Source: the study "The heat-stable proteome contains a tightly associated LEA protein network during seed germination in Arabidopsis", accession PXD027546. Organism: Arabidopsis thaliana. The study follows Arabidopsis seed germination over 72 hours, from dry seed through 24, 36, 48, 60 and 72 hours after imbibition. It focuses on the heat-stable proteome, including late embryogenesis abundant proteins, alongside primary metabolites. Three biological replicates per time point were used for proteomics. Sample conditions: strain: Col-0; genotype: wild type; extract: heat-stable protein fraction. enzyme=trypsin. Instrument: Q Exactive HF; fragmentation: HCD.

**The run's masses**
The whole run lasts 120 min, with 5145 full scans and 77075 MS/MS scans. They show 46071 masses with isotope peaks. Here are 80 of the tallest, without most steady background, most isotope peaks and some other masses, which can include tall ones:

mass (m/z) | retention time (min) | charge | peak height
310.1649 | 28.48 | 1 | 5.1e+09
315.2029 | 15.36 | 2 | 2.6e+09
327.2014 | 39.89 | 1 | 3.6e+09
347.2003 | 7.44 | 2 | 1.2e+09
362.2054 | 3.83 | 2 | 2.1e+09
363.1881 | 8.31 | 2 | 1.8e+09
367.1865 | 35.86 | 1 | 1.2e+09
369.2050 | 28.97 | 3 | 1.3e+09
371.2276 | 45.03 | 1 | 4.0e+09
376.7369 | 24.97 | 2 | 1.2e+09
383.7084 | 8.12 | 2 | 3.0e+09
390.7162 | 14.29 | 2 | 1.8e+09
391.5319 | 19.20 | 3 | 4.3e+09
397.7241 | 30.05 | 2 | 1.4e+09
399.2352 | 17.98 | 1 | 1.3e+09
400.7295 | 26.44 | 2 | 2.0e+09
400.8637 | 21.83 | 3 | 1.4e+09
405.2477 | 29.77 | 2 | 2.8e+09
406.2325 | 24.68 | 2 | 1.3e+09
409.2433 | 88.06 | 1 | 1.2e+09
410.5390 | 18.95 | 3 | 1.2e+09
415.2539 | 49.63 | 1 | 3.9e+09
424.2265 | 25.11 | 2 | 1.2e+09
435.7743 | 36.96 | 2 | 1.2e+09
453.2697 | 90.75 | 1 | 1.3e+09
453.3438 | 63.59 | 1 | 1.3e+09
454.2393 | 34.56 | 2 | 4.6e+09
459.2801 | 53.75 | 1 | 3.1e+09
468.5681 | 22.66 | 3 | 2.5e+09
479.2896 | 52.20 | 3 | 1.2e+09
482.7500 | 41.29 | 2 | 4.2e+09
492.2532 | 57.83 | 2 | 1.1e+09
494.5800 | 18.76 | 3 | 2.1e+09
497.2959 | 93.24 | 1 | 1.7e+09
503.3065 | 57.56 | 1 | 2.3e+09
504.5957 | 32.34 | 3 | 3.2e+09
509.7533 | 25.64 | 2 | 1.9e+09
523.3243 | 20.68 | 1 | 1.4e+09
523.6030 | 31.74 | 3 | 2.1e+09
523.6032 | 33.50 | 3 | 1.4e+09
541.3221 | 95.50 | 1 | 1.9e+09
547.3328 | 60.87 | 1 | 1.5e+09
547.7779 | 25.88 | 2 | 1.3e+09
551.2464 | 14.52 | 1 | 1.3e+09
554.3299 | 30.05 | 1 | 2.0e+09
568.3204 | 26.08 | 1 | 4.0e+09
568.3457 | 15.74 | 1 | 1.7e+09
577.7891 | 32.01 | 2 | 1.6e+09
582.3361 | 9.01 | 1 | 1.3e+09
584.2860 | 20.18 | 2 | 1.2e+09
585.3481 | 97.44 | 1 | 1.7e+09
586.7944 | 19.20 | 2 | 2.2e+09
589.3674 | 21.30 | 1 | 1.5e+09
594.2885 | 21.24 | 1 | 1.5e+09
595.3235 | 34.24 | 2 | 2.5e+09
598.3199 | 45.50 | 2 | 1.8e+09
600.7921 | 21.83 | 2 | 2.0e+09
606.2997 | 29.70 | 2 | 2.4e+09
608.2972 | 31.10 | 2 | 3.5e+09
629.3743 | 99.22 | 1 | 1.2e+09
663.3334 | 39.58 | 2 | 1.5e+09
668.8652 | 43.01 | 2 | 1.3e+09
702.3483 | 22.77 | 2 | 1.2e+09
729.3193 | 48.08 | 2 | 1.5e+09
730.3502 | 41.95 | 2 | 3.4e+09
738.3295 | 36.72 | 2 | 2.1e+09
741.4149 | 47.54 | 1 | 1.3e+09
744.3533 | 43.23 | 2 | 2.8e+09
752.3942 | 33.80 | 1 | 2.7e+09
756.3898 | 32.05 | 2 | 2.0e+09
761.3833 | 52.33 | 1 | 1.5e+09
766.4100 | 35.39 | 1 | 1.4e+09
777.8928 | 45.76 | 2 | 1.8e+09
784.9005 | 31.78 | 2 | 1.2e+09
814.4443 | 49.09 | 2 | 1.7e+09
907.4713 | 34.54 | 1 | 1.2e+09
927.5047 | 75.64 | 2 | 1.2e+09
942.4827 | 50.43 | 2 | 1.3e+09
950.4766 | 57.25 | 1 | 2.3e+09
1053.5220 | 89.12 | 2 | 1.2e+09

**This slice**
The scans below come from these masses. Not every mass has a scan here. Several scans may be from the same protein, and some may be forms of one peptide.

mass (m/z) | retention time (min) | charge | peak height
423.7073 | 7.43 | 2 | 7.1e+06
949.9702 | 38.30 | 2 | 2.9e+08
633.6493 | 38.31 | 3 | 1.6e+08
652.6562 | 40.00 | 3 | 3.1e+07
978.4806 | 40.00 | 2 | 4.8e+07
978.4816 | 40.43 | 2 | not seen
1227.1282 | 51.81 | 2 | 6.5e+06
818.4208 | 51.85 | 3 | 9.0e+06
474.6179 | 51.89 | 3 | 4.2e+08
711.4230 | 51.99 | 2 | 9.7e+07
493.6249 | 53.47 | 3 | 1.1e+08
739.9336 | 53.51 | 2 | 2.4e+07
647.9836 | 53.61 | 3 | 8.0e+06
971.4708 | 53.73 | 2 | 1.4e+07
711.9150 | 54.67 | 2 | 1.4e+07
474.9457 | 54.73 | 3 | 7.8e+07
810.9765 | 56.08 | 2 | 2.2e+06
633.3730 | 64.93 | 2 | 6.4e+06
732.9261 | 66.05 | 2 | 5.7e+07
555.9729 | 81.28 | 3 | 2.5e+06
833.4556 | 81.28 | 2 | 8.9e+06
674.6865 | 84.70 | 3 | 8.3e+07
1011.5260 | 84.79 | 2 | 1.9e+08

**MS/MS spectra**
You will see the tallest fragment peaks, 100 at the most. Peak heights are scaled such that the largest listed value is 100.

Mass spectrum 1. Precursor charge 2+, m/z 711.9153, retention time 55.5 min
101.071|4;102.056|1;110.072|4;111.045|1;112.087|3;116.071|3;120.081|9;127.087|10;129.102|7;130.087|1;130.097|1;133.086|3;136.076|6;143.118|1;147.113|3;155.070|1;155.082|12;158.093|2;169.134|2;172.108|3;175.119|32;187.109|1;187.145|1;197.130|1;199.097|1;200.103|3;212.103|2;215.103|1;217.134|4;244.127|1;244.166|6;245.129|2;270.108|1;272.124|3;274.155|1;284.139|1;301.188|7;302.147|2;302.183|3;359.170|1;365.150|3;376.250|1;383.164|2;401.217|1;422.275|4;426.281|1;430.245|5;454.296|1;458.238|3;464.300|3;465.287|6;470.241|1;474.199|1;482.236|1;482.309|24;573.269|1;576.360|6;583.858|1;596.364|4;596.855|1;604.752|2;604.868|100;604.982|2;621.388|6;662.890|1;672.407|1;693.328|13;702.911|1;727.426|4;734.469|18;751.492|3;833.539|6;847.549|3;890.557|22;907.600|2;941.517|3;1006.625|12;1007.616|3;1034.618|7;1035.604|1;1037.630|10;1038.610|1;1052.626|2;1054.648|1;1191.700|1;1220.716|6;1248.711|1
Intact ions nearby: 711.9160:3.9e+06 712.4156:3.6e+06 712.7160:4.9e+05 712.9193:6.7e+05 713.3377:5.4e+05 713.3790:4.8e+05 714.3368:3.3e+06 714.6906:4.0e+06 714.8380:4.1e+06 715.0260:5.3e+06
Sequences that fit:
* VN[Deamidated]GPFGVIRPPLR - confident
Protein: 12S seed storage protein CRB (CRB, P15456)
Peak annotations:
604.868: y11++
175.119: y1
482.309: y4
890.557: y8-NH3
734.469: y6-NH3
155.082: internal GP
1037.630: y9-NH3
127.087: internal GP-CO
120.081: imm F
1220.716: a12
833.539: y7-NH3
621.388: y5-NH3
465.287: y4-NH3
576.360: y10++
217.134: internal PF-CO
941.517: b9
272.124: b3
112.087: imm R-NH3
464.300: y4-H2O
751.492: y6
245.129: internal PF
158.093: y1-NH3
1248.711: b12
702.911: prec-H2O++
270.108: internal N[Deamidated]GP
1054.648: y9
359.170: internal GPFG
573.269: b6
244.127: a3
1191.700: y11-NH3
401.217: internal PFGV
215.103: b2
187.109: a2
426.281: internal GVIR
454.296: y8++
376.250: y6++

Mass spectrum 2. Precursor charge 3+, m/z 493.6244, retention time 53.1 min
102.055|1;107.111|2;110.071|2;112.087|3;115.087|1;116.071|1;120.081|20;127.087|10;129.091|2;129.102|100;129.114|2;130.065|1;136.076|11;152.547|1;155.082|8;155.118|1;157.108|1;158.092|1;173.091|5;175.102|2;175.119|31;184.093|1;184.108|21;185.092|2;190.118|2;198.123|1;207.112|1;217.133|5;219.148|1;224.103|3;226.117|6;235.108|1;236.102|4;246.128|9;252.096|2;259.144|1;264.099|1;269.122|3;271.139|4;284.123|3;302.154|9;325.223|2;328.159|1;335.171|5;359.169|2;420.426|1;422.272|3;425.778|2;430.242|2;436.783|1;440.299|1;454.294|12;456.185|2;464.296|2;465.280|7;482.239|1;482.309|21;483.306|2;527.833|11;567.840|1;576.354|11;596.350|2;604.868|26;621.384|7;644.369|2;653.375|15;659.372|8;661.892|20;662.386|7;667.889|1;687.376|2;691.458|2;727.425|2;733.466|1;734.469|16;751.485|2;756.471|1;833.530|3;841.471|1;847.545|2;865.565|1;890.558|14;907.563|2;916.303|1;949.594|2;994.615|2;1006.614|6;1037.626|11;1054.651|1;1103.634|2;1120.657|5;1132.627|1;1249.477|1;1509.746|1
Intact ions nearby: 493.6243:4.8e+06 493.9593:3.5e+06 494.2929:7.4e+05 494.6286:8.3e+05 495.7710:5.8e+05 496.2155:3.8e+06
Relative to scan 1, this peptide measures about 56.04 Da heavier. The peaks in common include that scan's y1, y4, y6, y8++, y9, y10++ and y11++. Moved by the same mass: scan 1's b2 to 271.139, b3 to 328.159.
Sequences that fit:
* [Carbamidomethyl]-VNGPFGVIRPPLR - probable
Protein: 12S seed storage protein CRB (CRB, P15456)
Peak annotations:
129.102: a1
175.119: y1
604.868: y11++
482.309: y4
661.892: y12++
120.081: imm F
734.469: y6-NH3
653.375: y12-NH3++
890.558: y8-NH3
454.294: y8++
527.833: y9++
576.354: y10++
1037.626: y9-NH3
127.087: internal GP-CO
155.082: internal GP
621.384: y5-NH3
465.280: y4-NH3
271.139: b2
833.530: y7-NH3
112.087: imm R-NH3
269.122: internal NGP
644.369: b12-NH3++
129.114: imm R
464.296: y4-H2O
425.778: y7++
751.485: y6
359.169: internal GPFG
596.350: y11-NH3++
158.092: y1-NH3
1054.651: y9
841.471: b8
157.108: y1-H2O
328.159: b3
567.840: y10-NH3++

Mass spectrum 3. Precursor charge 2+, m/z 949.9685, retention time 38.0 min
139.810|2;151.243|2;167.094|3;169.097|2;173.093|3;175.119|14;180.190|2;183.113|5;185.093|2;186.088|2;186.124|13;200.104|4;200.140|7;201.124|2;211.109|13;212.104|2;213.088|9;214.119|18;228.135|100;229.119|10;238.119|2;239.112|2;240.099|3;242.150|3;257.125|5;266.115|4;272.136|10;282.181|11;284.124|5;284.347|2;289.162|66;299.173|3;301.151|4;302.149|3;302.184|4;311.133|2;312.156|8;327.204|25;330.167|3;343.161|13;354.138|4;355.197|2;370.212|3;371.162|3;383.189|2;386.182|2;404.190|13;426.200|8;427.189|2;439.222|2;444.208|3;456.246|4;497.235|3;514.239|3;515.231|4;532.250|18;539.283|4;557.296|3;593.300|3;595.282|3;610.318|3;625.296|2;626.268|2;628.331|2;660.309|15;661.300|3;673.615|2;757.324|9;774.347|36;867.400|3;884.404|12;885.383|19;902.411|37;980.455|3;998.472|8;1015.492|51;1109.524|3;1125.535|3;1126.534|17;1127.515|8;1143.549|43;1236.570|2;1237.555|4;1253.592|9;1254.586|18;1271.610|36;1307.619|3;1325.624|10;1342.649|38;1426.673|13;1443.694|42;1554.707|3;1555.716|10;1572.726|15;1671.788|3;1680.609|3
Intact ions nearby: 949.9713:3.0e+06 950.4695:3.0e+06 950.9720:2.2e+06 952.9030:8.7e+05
Sequences that fit:
* INVETAQQLQNQQDNR - confident
Protein: 12S seed storage protein CRB (CRB, P15456)
Peak annotations:
228.135: b2
289.162: y2
1015.492: y8
1143.549: y9
1443.694: y12
1342.649: y11
902.411: y7
1271.610: y10
774.347: y6
327.204: b3
885.383: y7-NH3
1254.586: y10-NH3
532.250: y4
214.119: internal NV
1126.534: y9-NH3
1572.726: y13
660.309: y5
175.119: y1
186.124: internal NV-CO
211.109: b2-NH3
404.190: y3
343.161: internal NVE
1426.673: y12-NH3
884.404: y7-H2O
229.119: internal VE
272.136: y2-NH3
1555.716: y13-NH3
1325.624: y11-NH3
1253.592: y10-H2O
757.324: y6-NH3
312.156: internal VET-H2O
998.472: y8-NH3
200.140: a2
257.125: internal QQ
200.104: internal AQ
539.283: b5-H2O
301.151: internal TAQ
456.246: b4
557.296: b5
610.318: b6-H2O
1671.788: y14
444.208: internal NVET
514.239: y4-H2O
330.167: internal VET
242.150: internal QL
173.093: internal TA
1125.535: y9-H2O
201.124: internal VE-CO
628.331: b6
386.182: y3-H2O
439.222: b4-NH3

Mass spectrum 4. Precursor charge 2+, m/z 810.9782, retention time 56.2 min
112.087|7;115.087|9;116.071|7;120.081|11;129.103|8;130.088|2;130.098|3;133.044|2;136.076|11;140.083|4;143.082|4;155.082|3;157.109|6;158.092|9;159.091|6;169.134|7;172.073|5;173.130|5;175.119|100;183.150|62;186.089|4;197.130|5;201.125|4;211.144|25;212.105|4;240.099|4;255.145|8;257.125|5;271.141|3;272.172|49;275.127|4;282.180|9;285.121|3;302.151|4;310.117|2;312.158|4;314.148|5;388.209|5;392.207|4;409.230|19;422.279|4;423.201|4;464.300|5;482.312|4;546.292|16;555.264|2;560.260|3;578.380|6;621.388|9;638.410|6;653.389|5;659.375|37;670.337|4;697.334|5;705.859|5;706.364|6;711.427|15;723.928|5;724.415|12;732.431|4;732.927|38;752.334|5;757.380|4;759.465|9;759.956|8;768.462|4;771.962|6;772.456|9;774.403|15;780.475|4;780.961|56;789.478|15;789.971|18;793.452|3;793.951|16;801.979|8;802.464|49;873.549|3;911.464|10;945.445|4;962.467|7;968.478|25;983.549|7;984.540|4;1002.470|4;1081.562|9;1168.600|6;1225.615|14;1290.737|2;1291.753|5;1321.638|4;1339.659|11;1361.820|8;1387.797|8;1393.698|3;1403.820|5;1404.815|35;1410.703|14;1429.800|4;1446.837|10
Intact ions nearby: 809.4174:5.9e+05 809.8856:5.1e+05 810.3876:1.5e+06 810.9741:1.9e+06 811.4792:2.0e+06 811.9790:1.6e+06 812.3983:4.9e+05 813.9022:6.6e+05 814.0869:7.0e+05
Sequences that fit:
* [Carbamyl]-VNGPFGVIRPPLRR - unlikely
Protein: 12S seed storage protein CRB (CRB, P15456), if the peptide is right
Peak annotations:
175.119: y1
802.464: prec-NH3++
120.081: imm F
1446.837: b13
621.388: y5-NH3
115.087: a1
158.092: y1-NH3
801.979: prec-H2O++
112.087: imm R-NH3
983.549: b9
638.410: y5
157.109: y1-H2O
697.334: b7-NH3
723.928: b13++
257.125: b2
464.300: internal IRPP
314.148: b3
240.099: b2-NH3
302.151: internal GPF
143.082: b1
1429.800: b13-NH3
1290.737: b12

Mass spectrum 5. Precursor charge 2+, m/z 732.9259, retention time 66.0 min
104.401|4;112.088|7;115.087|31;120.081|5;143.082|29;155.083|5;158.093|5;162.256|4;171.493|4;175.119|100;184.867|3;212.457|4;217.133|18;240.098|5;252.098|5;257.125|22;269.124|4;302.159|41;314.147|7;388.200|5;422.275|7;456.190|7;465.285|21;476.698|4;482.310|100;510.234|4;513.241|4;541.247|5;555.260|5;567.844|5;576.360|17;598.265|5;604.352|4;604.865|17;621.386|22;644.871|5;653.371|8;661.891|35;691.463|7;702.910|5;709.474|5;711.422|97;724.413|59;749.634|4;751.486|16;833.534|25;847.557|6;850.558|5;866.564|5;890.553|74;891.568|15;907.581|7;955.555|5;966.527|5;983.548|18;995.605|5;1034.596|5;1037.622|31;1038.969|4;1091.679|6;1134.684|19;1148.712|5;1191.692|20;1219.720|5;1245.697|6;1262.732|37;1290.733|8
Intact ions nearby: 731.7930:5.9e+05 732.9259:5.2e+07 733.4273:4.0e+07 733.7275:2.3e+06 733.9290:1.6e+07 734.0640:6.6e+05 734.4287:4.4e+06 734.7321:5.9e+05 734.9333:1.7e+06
Relative to scan 2, this peptide measures about 14.01 Da lighter. Recurring here: scan 2's y1, y4, y10++, y11++ and y12++. Moved by the same mass: that scan's b2 to 257.125, b3 to 314.147.
Sequences that fit:
* [Carbamyl]-VNGPFGVIRPPLR - likely
Protein: 12S seed storage protein CRB (CRB, P15456), if the peptide is right
Peak annotations:
175.119: y1
482.310: y4
890.553: y8-NH3
724.413: prec-NH3++
1262.732: a12
661.891: y12++
1037.622: y9-NH3
115.087: a1
143.082: b1
833.534: y7-NH3
621.386: y5-NH3
257.125: b2
465.285: y4-NH3
1191.692: y11-NH3
1134.684: y10-NH3
983.548: b9
576.360: y10++
604.865: y11++
1290.733: b12
653.371: y12-NH3++
907.581: y8
314.147: b3
112.088: imm R-NH3
955.555: a9
966.527: b9-NH3
598.265: b6-NH3
155.083: internal GP
120.081: imm F
541.247: b5-NH3
567.844: y10-NH3++
850.558: y7
158.093: y1-NH3
240.098: b2-NH3
269.124: internal NGP

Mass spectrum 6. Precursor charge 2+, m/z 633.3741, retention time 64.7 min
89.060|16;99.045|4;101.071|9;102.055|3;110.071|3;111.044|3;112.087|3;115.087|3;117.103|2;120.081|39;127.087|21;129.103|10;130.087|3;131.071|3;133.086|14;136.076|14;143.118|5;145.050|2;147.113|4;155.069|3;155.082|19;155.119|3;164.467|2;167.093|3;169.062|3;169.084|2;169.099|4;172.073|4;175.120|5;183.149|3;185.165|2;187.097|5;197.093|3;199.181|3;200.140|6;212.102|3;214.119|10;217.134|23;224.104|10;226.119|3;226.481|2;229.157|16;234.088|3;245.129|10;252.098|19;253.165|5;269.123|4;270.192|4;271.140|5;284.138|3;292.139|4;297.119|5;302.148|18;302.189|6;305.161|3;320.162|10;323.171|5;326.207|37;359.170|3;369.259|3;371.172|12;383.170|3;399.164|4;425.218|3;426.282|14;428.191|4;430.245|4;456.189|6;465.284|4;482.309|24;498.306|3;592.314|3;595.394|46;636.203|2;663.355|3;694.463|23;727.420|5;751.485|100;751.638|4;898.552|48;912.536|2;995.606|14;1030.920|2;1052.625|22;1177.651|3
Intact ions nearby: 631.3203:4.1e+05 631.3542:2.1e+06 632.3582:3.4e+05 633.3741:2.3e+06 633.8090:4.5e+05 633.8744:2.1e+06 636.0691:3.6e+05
Sequences that fit:
* VNGPFGVIRPPL - confident
Protein: 12S seed storage protein CRB (CRB, P15456)
Peak annotations:
751.485: y7
898.552: y8
595.394: y5
120.081: imm F
326.207: y3
482.309: y4
217.134: internal PF-CO
694.463: y6
1052.625: y10
127.087: internal GP-CO
155.082: internal GP
302.148: internal GPF
229.157: y2
426.282: internal GVIR
995.606: y9
245.129: internal PF
214.119: b2
271.140: b3
270.192: internal IR
465.284: y4-NH3
172.073: internal NG
269.123: internal NGP
359.170: internal GPFG
498.306: y9++
112.087: imm R-NH3
369.259: internal VIR
197.093: b2-NH3

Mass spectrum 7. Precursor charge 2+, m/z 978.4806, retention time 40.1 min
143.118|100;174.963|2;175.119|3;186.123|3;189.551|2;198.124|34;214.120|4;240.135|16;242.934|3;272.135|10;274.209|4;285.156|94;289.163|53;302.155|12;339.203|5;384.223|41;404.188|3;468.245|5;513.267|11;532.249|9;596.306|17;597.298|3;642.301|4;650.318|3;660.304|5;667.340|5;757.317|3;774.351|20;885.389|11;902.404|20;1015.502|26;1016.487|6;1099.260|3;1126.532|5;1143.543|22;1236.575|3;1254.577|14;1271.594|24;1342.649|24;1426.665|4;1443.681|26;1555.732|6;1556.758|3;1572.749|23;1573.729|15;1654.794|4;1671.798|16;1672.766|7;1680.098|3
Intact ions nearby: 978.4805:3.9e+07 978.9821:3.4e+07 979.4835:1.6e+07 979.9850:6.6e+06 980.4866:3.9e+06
Compared with scan 3, the neutral mass is about 57.02 Da heavier. Shared peaks include that scan's y7, y8, y9, y10, y11, y12, y13 and y14. Moved by the same mass: that scan's b2 to 285.156, b3 to 384.223, b4 to 513.267.
Sequences that fit:
* [Carbamidomethyl]-INVETAQQLQNQQDNR - likely
Protein: 12S seed storage protein CRB (CRB, P15456), if the peptide is right
Peak annotations:
143.118: a1
285.156: b2
289.163: y2
384.223: b3
1015.502: y8
1443.681: y12
1271.594: y10
1342.649: y11
1572.749: y13
1143.543: y9
774.351: y6
902.404: y7
596.306: b5-H2O
1671.798: y14
1254.577: y10-NH3
885.389: y7-NH3
513.267: b4
272.135: y2-NH3
532.249: y4
1555.732: y13-NH3
660.304: y5
667.340: b6-H2O
1126.532: y9-NH3
214.120: internal NV
1426.665: y12-NH3
642.301: y5-H2O
1654.794: y14-NH3
186.123: internal NV-CO
757.317: y6-NH3
175.119: y1
404.188: y3
597.298: b5-NH3

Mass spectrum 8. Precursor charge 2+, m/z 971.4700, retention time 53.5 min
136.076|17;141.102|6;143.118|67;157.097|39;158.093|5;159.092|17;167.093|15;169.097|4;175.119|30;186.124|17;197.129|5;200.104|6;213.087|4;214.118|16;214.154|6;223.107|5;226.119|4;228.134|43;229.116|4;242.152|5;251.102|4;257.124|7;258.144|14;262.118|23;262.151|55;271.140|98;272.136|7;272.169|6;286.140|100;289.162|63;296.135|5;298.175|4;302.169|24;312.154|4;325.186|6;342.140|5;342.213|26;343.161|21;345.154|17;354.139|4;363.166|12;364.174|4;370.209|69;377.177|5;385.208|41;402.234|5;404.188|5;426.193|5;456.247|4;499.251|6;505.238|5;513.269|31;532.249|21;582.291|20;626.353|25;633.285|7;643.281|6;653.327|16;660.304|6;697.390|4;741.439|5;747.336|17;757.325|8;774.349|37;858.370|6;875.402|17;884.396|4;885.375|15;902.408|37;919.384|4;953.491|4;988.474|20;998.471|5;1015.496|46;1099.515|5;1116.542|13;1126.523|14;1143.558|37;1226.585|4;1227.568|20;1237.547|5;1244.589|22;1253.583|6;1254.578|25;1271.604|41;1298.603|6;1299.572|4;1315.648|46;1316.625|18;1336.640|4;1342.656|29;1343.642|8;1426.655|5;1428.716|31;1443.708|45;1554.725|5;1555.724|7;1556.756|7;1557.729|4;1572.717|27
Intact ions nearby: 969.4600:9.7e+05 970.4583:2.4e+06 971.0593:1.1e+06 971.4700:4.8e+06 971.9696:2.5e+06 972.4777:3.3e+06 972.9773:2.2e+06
Against scan 3, this peptide measures about 43.00 Da heavier. The peaks in common include scan 3's y6, y7, y8, y9, y10, y11, y12 and y13. Moved by the same mass: that scan's b2 to 271.140, b3 to 370.209, b4 to 499.251.
Sequences that fit:
* [Carbamyl]-INVETAQQLQNQQDNR - probable
Protein: 12S seed storage protein CRB (CRB, P15456)
Peak annotations:
271.140: b2
370.209: b3
289.162: y2
1015.496: y8
1443.708: y12
1271.604: y10
157.097: b1
1143.558: y9
902.408: y7
774.349: y6
175.119: y1
1342.656: y11
1572.717: y13
342.213: a3
1254.578: y10-NH3
343.161: internal NVE
532.249: y4
582.291: b5-H2O
186.124: internal NV-CO
214.118: internal NV
653.327: b6-H2O
885.375: y7-NH3
1126.523: y9-NH3
757.325: y6-NH3
257.124: internal QQ
272.136: y2-NH3
1555.724: y13-NH3
200.104: internal AQ
643.281: y5-NH3
660.304: y5
1253.583: y10-H2O
499.251: b4
214.154: internal QL-CO
158.093: y1-NH3
998.471: y8-NH3
242.152: internal QL
1554.725: y13-H2O
1426.655: y12-NH3
404.188: y3
884.396: y7-H2O
229.116: internal VE

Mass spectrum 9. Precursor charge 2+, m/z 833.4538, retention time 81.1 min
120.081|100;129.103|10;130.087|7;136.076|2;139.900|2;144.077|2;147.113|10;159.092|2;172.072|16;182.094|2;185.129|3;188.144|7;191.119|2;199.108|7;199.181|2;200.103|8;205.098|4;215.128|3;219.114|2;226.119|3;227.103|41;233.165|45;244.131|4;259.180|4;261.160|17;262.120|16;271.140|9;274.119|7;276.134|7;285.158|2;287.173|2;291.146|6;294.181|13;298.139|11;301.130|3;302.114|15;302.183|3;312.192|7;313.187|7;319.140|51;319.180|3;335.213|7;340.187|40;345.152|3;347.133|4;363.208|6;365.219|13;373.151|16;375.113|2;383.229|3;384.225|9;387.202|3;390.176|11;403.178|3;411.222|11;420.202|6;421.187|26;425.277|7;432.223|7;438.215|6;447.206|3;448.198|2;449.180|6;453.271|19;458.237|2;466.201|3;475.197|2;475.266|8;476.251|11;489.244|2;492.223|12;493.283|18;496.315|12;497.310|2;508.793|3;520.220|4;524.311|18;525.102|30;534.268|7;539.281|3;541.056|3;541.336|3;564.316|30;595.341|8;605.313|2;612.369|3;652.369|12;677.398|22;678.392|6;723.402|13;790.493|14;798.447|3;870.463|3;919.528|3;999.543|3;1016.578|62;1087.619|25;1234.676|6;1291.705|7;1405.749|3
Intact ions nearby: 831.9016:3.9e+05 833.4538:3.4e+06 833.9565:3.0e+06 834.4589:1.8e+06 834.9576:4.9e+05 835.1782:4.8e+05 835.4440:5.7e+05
Sequences that fit:
* IFNGFAPEILAQAFK - confident
Protein: 12S seed storage protein CRB (CRB, P15456)
Peak annotations:
120.081: imm F
1016.578: y9
319.140: internal FNG
233.165: a2
340.187: internal PEI
564.316: y5
1087.619: y10
677.398: y6
453.271: internal PEIL
493.283: y4
524.311: internal PEILA
261.160: b2
294.181: y2
365.219: y3
652.369: internal PEILAQ
390.176: internal NGFA
476.251: y4-NH3
411.222: internal APEI
298.139: internal APE
129.103: y1-H2O
147.113: y1
271.140: internal AQA
384.225: internal LAQA
475.266: y4-H2O
276.134: internal GFA
313.187: internal LAQ
1291.705: y12
432.223: b4
130.087: y1-NH3
1234.676: y11
1405.749: y13
508.793: y9++
999.543: y9-NH3
919.528: y8

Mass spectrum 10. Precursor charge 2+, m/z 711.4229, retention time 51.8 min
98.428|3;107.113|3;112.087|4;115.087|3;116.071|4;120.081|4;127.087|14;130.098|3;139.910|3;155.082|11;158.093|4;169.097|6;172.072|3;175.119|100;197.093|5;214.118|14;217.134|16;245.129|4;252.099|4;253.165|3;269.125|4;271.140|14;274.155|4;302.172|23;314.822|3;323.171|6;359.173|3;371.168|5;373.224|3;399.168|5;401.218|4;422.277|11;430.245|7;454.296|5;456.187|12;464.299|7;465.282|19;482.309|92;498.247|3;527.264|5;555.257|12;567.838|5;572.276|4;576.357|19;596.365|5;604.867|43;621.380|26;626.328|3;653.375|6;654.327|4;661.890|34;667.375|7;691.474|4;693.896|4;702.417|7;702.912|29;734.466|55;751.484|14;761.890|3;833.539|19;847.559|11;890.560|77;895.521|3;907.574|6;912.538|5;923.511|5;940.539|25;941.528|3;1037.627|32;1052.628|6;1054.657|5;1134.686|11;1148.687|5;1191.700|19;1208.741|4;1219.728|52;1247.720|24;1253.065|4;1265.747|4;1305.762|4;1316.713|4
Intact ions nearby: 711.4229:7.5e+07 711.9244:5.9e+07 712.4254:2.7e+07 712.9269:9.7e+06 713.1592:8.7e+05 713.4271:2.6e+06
Relative to scan 1, this peptide measures about 0.98 Da lighter. Shared peaks include scan 1's y1, y4, y8++, y9, y10++ and y11++. Shifted by that mass: scan 1's b2 to 214.118, b3 to 271.140, b9 to 940.539, b12 to 1247.720.
Sequences that fit:
* VNGPFGVIRPPLR - confident
Protein: 12S seed storage protein CRB (CRB, P15456)
Peak annotations:
175.119: y1
482.309: y4
890.560: y8-NH3
734.466: y6-NH3
1219.728: a12
604.867: y11++
661.890: y12++
1037.627: y9-NH3
702.912: prec-NH3++
621.380: y5-NH3
940.539: b9
1247.720: b12
465.282: y4-NH3
833.539: y7-NH3
1191.700: y11-NH3
576.357: y10++
217.134: internal PF-CO
214.118: b2
271.140: b3
127.087: internal GP-CO
555.257: b6-NH3
155.082: internal GP
1134.686: y10-NH3
464.299: y4-H2O
702.417: prec-H2O++
653.375: y12-NH3++
907.574: y8
1054.657: y9
923.511: b9-NH3
912.538: a9
567.838: y10-NH3++
197.093: b2-NH3
454.296: y8++
654.327: b7-NH3
158.093: y1-NH3
120.081: imm F
112.087: imm R-NH3
269.125: internal NGP
1208.741: y11
401.218: internal PFGV
245.129: internal PF
359.173: internal GPFG
172.072: internal NG

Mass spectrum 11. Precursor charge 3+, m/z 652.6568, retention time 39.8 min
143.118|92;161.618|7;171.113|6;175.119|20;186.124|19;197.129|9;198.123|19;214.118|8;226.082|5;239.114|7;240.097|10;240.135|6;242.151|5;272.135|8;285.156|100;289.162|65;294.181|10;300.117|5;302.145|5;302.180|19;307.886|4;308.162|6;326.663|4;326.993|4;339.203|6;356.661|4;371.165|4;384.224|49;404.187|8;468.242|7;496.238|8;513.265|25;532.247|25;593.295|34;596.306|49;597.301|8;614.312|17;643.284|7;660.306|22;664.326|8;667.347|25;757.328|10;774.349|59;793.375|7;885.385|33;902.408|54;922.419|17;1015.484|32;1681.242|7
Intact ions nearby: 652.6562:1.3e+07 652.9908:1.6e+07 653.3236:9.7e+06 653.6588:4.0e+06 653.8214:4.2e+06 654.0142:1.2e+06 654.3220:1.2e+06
Against scan 3, the neutral mass is about 57.03 Da heavier. Shared peaks include scan 3's y1, y2, y3, y4, y5, y6, y7 and y8. Shifted by that mass: scan 3's b2 to 285.156, b3 to 384.224, b4 to 513.265, b5 to 614.312.
Sequences that fit:
* [Carbamidomethyl]-INVETAQQLQNQQDNR - probable
Protein: 12S seed storage protein CRB (CRB, P15456)
Peak annotations:
285.156: b2
143.118: a1
289.162: y2
774.349: y6
902.408: y7
596.306: b5-H2O
384.224: b3
885.385: y7-NH3
1015.484: y8
513.265: b4
532.247: y4
667.347: b6-H2O
660.306: y5
175.119: y1
186.124: internal NV-CO
614.312: b5
757.328: y6-NH3
214.118: internal NV
404.187: y3
272.135: y2-NH3
496.238: b4-NH3
643.284: y5-NH3
171.113: b1
242.151: internal QL
371.165: internal QNQ

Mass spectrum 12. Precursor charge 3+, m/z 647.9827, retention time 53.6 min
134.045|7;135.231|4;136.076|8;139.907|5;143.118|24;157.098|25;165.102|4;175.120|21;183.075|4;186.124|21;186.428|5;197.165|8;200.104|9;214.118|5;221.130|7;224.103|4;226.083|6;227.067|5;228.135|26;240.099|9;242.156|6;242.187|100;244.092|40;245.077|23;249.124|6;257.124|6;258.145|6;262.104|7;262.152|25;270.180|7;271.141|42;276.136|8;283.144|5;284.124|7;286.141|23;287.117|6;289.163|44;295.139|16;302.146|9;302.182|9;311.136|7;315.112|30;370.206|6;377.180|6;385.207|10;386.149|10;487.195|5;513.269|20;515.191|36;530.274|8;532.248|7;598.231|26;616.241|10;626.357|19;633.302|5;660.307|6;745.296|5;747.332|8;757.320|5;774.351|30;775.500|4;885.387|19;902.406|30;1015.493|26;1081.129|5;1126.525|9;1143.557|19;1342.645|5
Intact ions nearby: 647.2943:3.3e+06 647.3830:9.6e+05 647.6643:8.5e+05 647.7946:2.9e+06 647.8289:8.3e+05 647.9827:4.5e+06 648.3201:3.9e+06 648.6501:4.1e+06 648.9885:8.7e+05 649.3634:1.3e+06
The same neutral mass as scan 8, in a different charge state and at about the same time. Recurring here: that scan's y2, y4, y5, y6, y7, y8, y9 and y11.
Sequences that fit:
* [Carbamyl]-INVETAQQLQNQQDNR - probable
Protein: 12S seed storage protein CRB (CRB, P15456)
Peak annotations:
289.163: y2
271.141: b2
774.351: y6
902.406: y7
1015.493: y8
157.098: b1
175.120: y1
885.387: y7-NH3
1143.557: y9
1126.525: y9-NH3
532.248: y4
660.307: y5
370.206: b3
757.320: y6-NH3
1342.645: y11

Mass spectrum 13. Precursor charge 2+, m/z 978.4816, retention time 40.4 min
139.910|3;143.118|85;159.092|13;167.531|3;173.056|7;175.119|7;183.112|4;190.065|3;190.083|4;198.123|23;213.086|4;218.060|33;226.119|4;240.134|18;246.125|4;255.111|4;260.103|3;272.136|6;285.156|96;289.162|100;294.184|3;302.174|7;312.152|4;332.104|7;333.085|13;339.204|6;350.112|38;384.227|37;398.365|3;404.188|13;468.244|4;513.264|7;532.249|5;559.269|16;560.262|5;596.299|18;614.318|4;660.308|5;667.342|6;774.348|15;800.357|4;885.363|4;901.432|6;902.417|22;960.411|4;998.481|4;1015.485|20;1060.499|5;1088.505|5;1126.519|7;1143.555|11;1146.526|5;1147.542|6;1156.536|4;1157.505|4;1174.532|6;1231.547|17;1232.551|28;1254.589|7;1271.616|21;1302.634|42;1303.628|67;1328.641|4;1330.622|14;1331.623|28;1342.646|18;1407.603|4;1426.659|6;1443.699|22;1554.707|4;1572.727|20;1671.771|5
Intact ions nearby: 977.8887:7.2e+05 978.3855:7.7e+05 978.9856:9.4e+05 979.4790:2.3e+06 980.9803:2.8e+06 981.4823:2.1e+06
The same neutral mass as scan 11, in a different charge state. Recurring here: that scan's y1, y2, y3, y4, y5, y6, y7 and y8.
Sequences that fit:
* [Carbamidomethyl]-INVETAQQLQNQQDNR - likely
Protein: 12S seed storage protein CRB (CRB, P15456), if the peptide is right
Peak annotations:
289.162: y2
285.156: b2
143.118: a1
384.227: b3
1443.699: y12
902.417: y7
1271.616: y10
1572.727: y13
1015.485: y8
596.299: b5-H2O
1342.646: y11
774.348: y6
404.188: y3
1143.555: y9
175.119: y1
1126.519: y9-NH3
513.264: b4
1254.589: y10-NH3
272.136: y2-NH3
667.342: b6-H2O
1426.659: y12-NH3
532.249: y4
660.308: y5
1554.707: y13-H2O
614.318: b5
998.481: y8-NH3

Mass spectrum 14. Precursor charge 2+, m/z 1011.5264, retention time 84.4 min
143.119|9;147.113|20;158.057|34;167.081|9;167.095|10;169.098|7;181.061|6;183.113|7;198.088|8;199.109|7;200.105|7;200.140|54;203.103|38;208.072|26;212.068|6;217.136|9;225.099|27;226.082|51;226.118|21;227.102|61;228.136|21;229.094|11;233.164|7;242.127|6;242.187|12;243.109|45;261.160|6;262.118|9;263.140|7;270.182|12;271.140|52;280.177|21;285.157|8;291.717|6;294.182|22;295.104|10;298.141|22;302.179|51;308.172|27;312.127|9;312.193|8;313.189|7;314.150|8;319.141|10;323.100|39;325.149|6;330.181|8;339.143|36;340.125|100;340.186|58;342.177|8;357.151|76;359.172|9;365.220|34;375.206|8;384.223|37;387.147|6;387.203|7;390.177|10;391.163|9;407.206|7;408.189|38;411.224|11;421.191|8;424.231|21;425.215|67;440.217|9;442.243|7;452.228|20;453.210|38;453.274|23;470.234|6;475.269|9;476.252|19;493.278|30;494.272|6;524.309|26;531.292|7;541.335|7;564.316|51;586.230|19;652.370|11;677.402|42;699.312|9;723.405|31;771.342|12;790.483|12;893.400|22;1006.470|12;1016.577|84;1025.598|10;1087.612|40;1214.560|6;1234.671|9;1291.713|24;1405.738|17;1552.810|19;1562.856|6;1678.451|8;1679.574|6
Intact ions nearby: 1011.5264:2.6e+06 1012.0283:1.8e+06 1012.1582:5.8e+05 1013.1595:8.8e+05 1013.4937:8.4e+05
Compared with scan 9, this peptide measures about 356.15 Da heavier. The peaks in common include that scan's y4, y5, y6, y9, y10, y11, y12 and y13.
Sequences that fit:
* QNNIFNGFAPEILAQAFK - confident
Protein: 12S seed storage protein CRB (CRB, P15456)
Peak annotations:
340.125: b3-NH3
1016.577: y9
357.151: b3
227.102: internal PE
340.186: internal PEI
200.140: internal NI-CO
271.140: internal AQA
564.316: y5
226.082: b2-NH3
243.109: b2
677.402: y6
1087.612: y10
453.210: b4-NH3
384.223: internal LAQA
339.143: b3-H2O
365.220: y3
493.278: y4
225.099: b2-H2O
524.309: internal PEILA
1291.713: y12
453.274: internal PEIL
294.182: y2
298.141: internal APE
228.136: internal NI
147.113: y1
452.228: b4-H2O
476.252: y4-NH3
1552.810: y14
1405.738: y13
771.342: b7-NH3
790.483: y7
1006.470: b9
411.224: internal APEI
229.094: internal NN
652.370: internal PEILAQ
319.141: internal FNG
390.177: internal NGFA
1234.671: y11
262.118: internal FN
475.269: y4-H2O
342.177: internal NNI
375.206: internal NIF
313.189: internal LAQ
200.105: internal AQ
169.098: internal AP
442.243: a4
199.109: internal PE-CO
233.164: internal IF-CO
470.234: b4
1214.560: b11-H2O
261.160: internal IF

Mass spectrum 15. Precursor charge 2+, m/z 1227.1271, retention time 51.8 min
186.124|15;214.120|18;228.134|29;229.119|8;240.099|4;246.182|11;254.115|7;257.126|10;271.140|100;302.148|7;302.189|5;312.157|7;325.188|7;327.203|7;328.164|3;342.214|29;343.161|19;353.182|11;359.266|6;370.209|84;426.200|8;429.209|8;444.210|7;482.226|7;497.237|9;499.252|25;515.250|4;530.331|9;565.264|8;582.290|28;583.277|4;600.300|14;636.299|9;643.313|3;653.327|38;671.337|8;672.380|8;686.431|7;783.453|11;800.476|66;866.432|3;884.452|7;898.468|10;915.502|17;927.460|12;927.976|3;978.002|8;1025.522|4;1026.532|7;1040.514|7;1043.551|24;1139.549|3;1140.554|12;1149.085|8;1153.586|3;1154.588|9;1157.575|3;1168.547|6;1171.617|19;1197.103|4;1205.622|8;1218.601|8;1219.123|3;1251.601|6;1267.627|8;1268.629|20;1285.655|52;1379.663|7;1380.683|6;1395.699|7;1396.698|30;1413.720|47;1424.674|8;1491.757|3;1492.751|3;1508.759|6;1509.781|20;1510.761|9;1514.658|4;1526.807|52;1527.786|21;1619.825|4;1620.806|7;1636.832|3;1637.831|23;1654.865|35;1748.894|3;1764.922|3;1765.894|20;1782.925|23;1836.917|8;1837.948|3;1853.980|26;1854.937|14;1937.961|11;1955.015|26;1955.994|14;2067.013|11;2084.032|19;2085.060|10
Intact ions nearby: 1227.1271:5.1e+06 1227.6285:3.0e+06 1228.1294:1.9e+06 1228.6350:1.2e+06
Against scan 12, the neutral mass is about 511.31 Da heavier. Shared peaks include scan 12's b2 and b3. Moved by the same mass: that scan's y1 to 686.431 (y6 here), y2 to 800.476 (y7 here), y4 to 1043.551 (y9 here), y5 to 1171.617 (y10 here), y6 to 1285.655 (y11 here).
Sequences that fit:
* [Carbamyl]-INVETAQQLQNQQDNRGNIVK - probable
Protein: 12S seed storage protein CRB (CRB, P15456)
Peak annotations:
271.140: b2
370.209: b3
800.476: y7
1526.807: y13
1285.655: y11
1413.720: y12
653.327: b6-H2O
1654.865: y14
1396.698: y12-NH3
342.214: a3
228.134: internal NI
582.290: b5-H2O
1955.015: y17
499.252: b4
1043.551: y9
1782.925: y15
1637.831: y14-NH3
1268.629: y11-NH3
1509.781: y13-NH3
1765.894: y15-NH3
343.161: internal NVE
1171.617: y10
214.120: internal NV
915.502: y8
186.124: internal NV-CO
600.300: b5
927.460: b8
783.453: y7-NH3
353.182: b3-NH3
246.182: y2
2067.013: y18-NH3
898.468: y8-NH3
257.126: internal QQ
1154.588: y10-NH3
530.331: y5
978.002: y17++
229.119: internal VE
429.209: internal TAQQ
671.337: b6
1149.085: y20++
1026.532: y9-NH3
327.203: internal NIV
482.226: b4-NH3
1395.699: y12-H2O
254.115: b2-NH3
686.431: y6
444.210: internal NVET
359.266: y3
583.277: b5-NH3
1764.922: y15-H2O
328.164: internal AQQ

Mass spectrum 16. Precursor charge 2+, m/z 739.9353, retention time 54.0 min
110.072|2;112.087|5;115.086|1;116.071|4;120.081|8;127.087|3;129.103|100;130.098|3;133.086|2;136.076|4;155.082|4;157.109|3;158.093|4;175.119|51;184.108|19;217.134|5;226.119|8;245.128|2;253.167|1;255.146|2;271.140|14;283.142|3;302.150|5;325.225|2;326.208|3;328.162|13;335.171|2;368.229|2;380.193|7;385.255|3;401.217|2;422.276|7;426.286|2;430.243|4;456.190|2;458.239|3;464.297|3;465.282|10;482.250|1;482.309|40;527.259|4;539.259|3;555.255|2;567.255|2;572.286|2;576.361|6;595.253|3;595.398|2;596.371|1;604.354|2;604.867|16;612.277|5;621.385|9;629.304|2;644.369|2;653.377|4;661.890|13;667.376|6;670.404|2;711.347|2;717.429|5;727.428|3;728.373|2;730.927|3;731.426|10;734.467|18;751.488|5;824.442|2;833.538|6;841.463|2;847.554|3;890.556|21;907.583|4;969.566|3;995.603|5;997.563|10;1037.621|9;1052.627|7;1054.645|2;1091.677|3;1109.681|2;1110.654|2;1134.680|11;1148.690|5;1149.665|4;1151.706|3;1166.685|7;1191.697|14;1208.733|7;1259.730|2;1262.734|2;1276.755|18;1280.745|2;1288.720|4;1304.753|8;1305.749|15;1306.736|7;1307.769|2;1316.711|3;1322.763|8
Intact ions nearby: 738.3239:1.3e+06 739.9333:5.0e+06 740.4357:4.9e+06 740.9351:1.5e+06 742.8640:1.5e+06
Same neutral mass as scan 2, at another charge. Shared peaks include that scan's b8, y1, y4, y6, y9, y10++, y11++ and y12++.
Sequences that fit:
* [Carbamidomethyl]-VNGPFGVIRPPLR - likely
Protein: 12S seed storage protein CRB (CRB, P15456), if the peptide is right
Peak annotations:
129.103: a1
175.119: y1
482.309: y4
890.556: y8-NH3
1276.755: a12
734.467: y6-NH3
604.867: y11++
1305.749: y12-NH3
271.140: b2
1191.697: y11-NH3
328.162: b3
661.890: y12++
1134.680: y10-NH3
731.426: prec-NH3++
465.282: y4-NH3
997.563: b9
621.385: y5-NH3
1037.621: y9-NH3
1304.753: b12
1322.763: y12
120.081: imm F
1208.733: y11
833.538: y7-NH3
576.361: y10++
112.087: imm R-NH3
302.150: internal GPF
751.488: y6
217.134: internal PF-CO
612.277: b6-NH3
653.377: y12-NH3++
155.082: internal GP
158.093: y1-NH3
907.583: y8
969.566: a9
1151.706: y10
127.087: internal GP-CO
464.297: y4-H2O
730.927: prec-H2O++
385.255: y3
157.109: y1-H2O
1054.645: y9
555.255: b5-NH3
841.463: b8
368.229: y3-NH3
824.442: b8-NH3
670.404: internal PFGVIR
644.369: b12-NH3++
426.286: internal GVIR
572.286: b5
629.304: b6
245.128: internal PF
711.347: b7-NH3
728.373: b7
401.217: internal PFGV

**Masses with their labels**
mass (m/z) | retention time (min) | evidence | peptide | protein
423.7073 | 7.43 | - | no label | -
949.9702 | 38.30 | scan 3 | INVETAQQLQNQQDNR | CRB
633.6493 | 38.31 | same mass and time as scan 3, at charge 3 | INVETAQQLQNQQDNR | CRB
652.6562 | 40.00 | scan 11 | [Carbamidomethyl]-INVETAQQLQNQQDNR | CRB
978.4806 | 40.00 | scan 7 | [Carbamidomethyl]-INVETAQQLQNQQDNR (uncertain) | CRB, if the peptide is right
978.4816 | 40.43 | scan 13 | [Carbamidomethyl]-INVETAQQLQNQQDNR (uncertain) | CRB, if the peptide is right
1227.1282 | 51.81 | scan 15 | [Carbamyl]-INVETAQQLQNQQDNRGNIVK | CRB
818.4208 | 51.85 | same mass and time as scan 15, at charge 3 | [Carbamyl]-INVETAQQLQNQQDNRGNIVK | CRB
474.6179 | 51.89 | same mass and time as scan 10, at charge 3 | VNGPFGVIRPPLR | CRB
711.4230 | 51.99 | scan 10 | VNGPFGVIRPPLR | CRB
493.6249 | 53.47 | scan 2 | [Carbamidomethyl]-VNGPFGVIRPPLR | CRB
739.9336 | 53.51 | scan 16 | [Carbamidomethyl]-VNGPFGVIRPPLR (uncertain) | CRB, if the peptide is right
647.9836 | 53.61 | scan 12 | [Carbamyl]-INVETAQQLQNQQDNR | CRB
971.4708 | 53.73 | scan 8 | [Carbamyl]-INVETAQQLQNQQDNR | CRB
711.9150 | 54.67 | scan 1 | VN[Deamidated]GPFGVIRPPLR | CRB
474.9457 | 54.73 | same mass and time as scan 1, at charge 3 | VN[Deamidated]GPFGVIRPPLR | CRB
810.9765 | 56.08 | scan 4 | [Carbamyl]-VNGPFGVIRPPLRR (only a guess) | CRB, if the peptide is right
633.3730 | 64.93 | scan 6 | VNGPFGVIRPPL | CRB
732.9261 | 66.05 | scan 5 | [Carbamyl]-VNGPFGVIRPPLR (uncertain) | CRB, if the peptide is right
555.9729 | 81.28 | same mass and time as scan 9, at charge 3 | IFNGFAPEILAQAFK | CRB
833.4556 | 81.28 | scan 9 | IFNGFAPEILAQAFK | CRB
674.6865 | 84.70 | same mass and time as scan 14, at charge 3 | QNNIFNGFAPEILAQAFK | CRB
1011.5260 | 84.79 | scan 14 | QNNIFNGFAPEILAQAFK | CRB

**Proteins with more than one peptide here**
- Scans 1, 2, 3, 6, 8, 9, 10, 11, 12, 14 and 15: 6 peptides of 12S seed storage protein CRB (CRB, P15456). These scans cover residues 205-256 of its 455 residues. Scans 4, 5, 7, 13 and 16 may belong here too.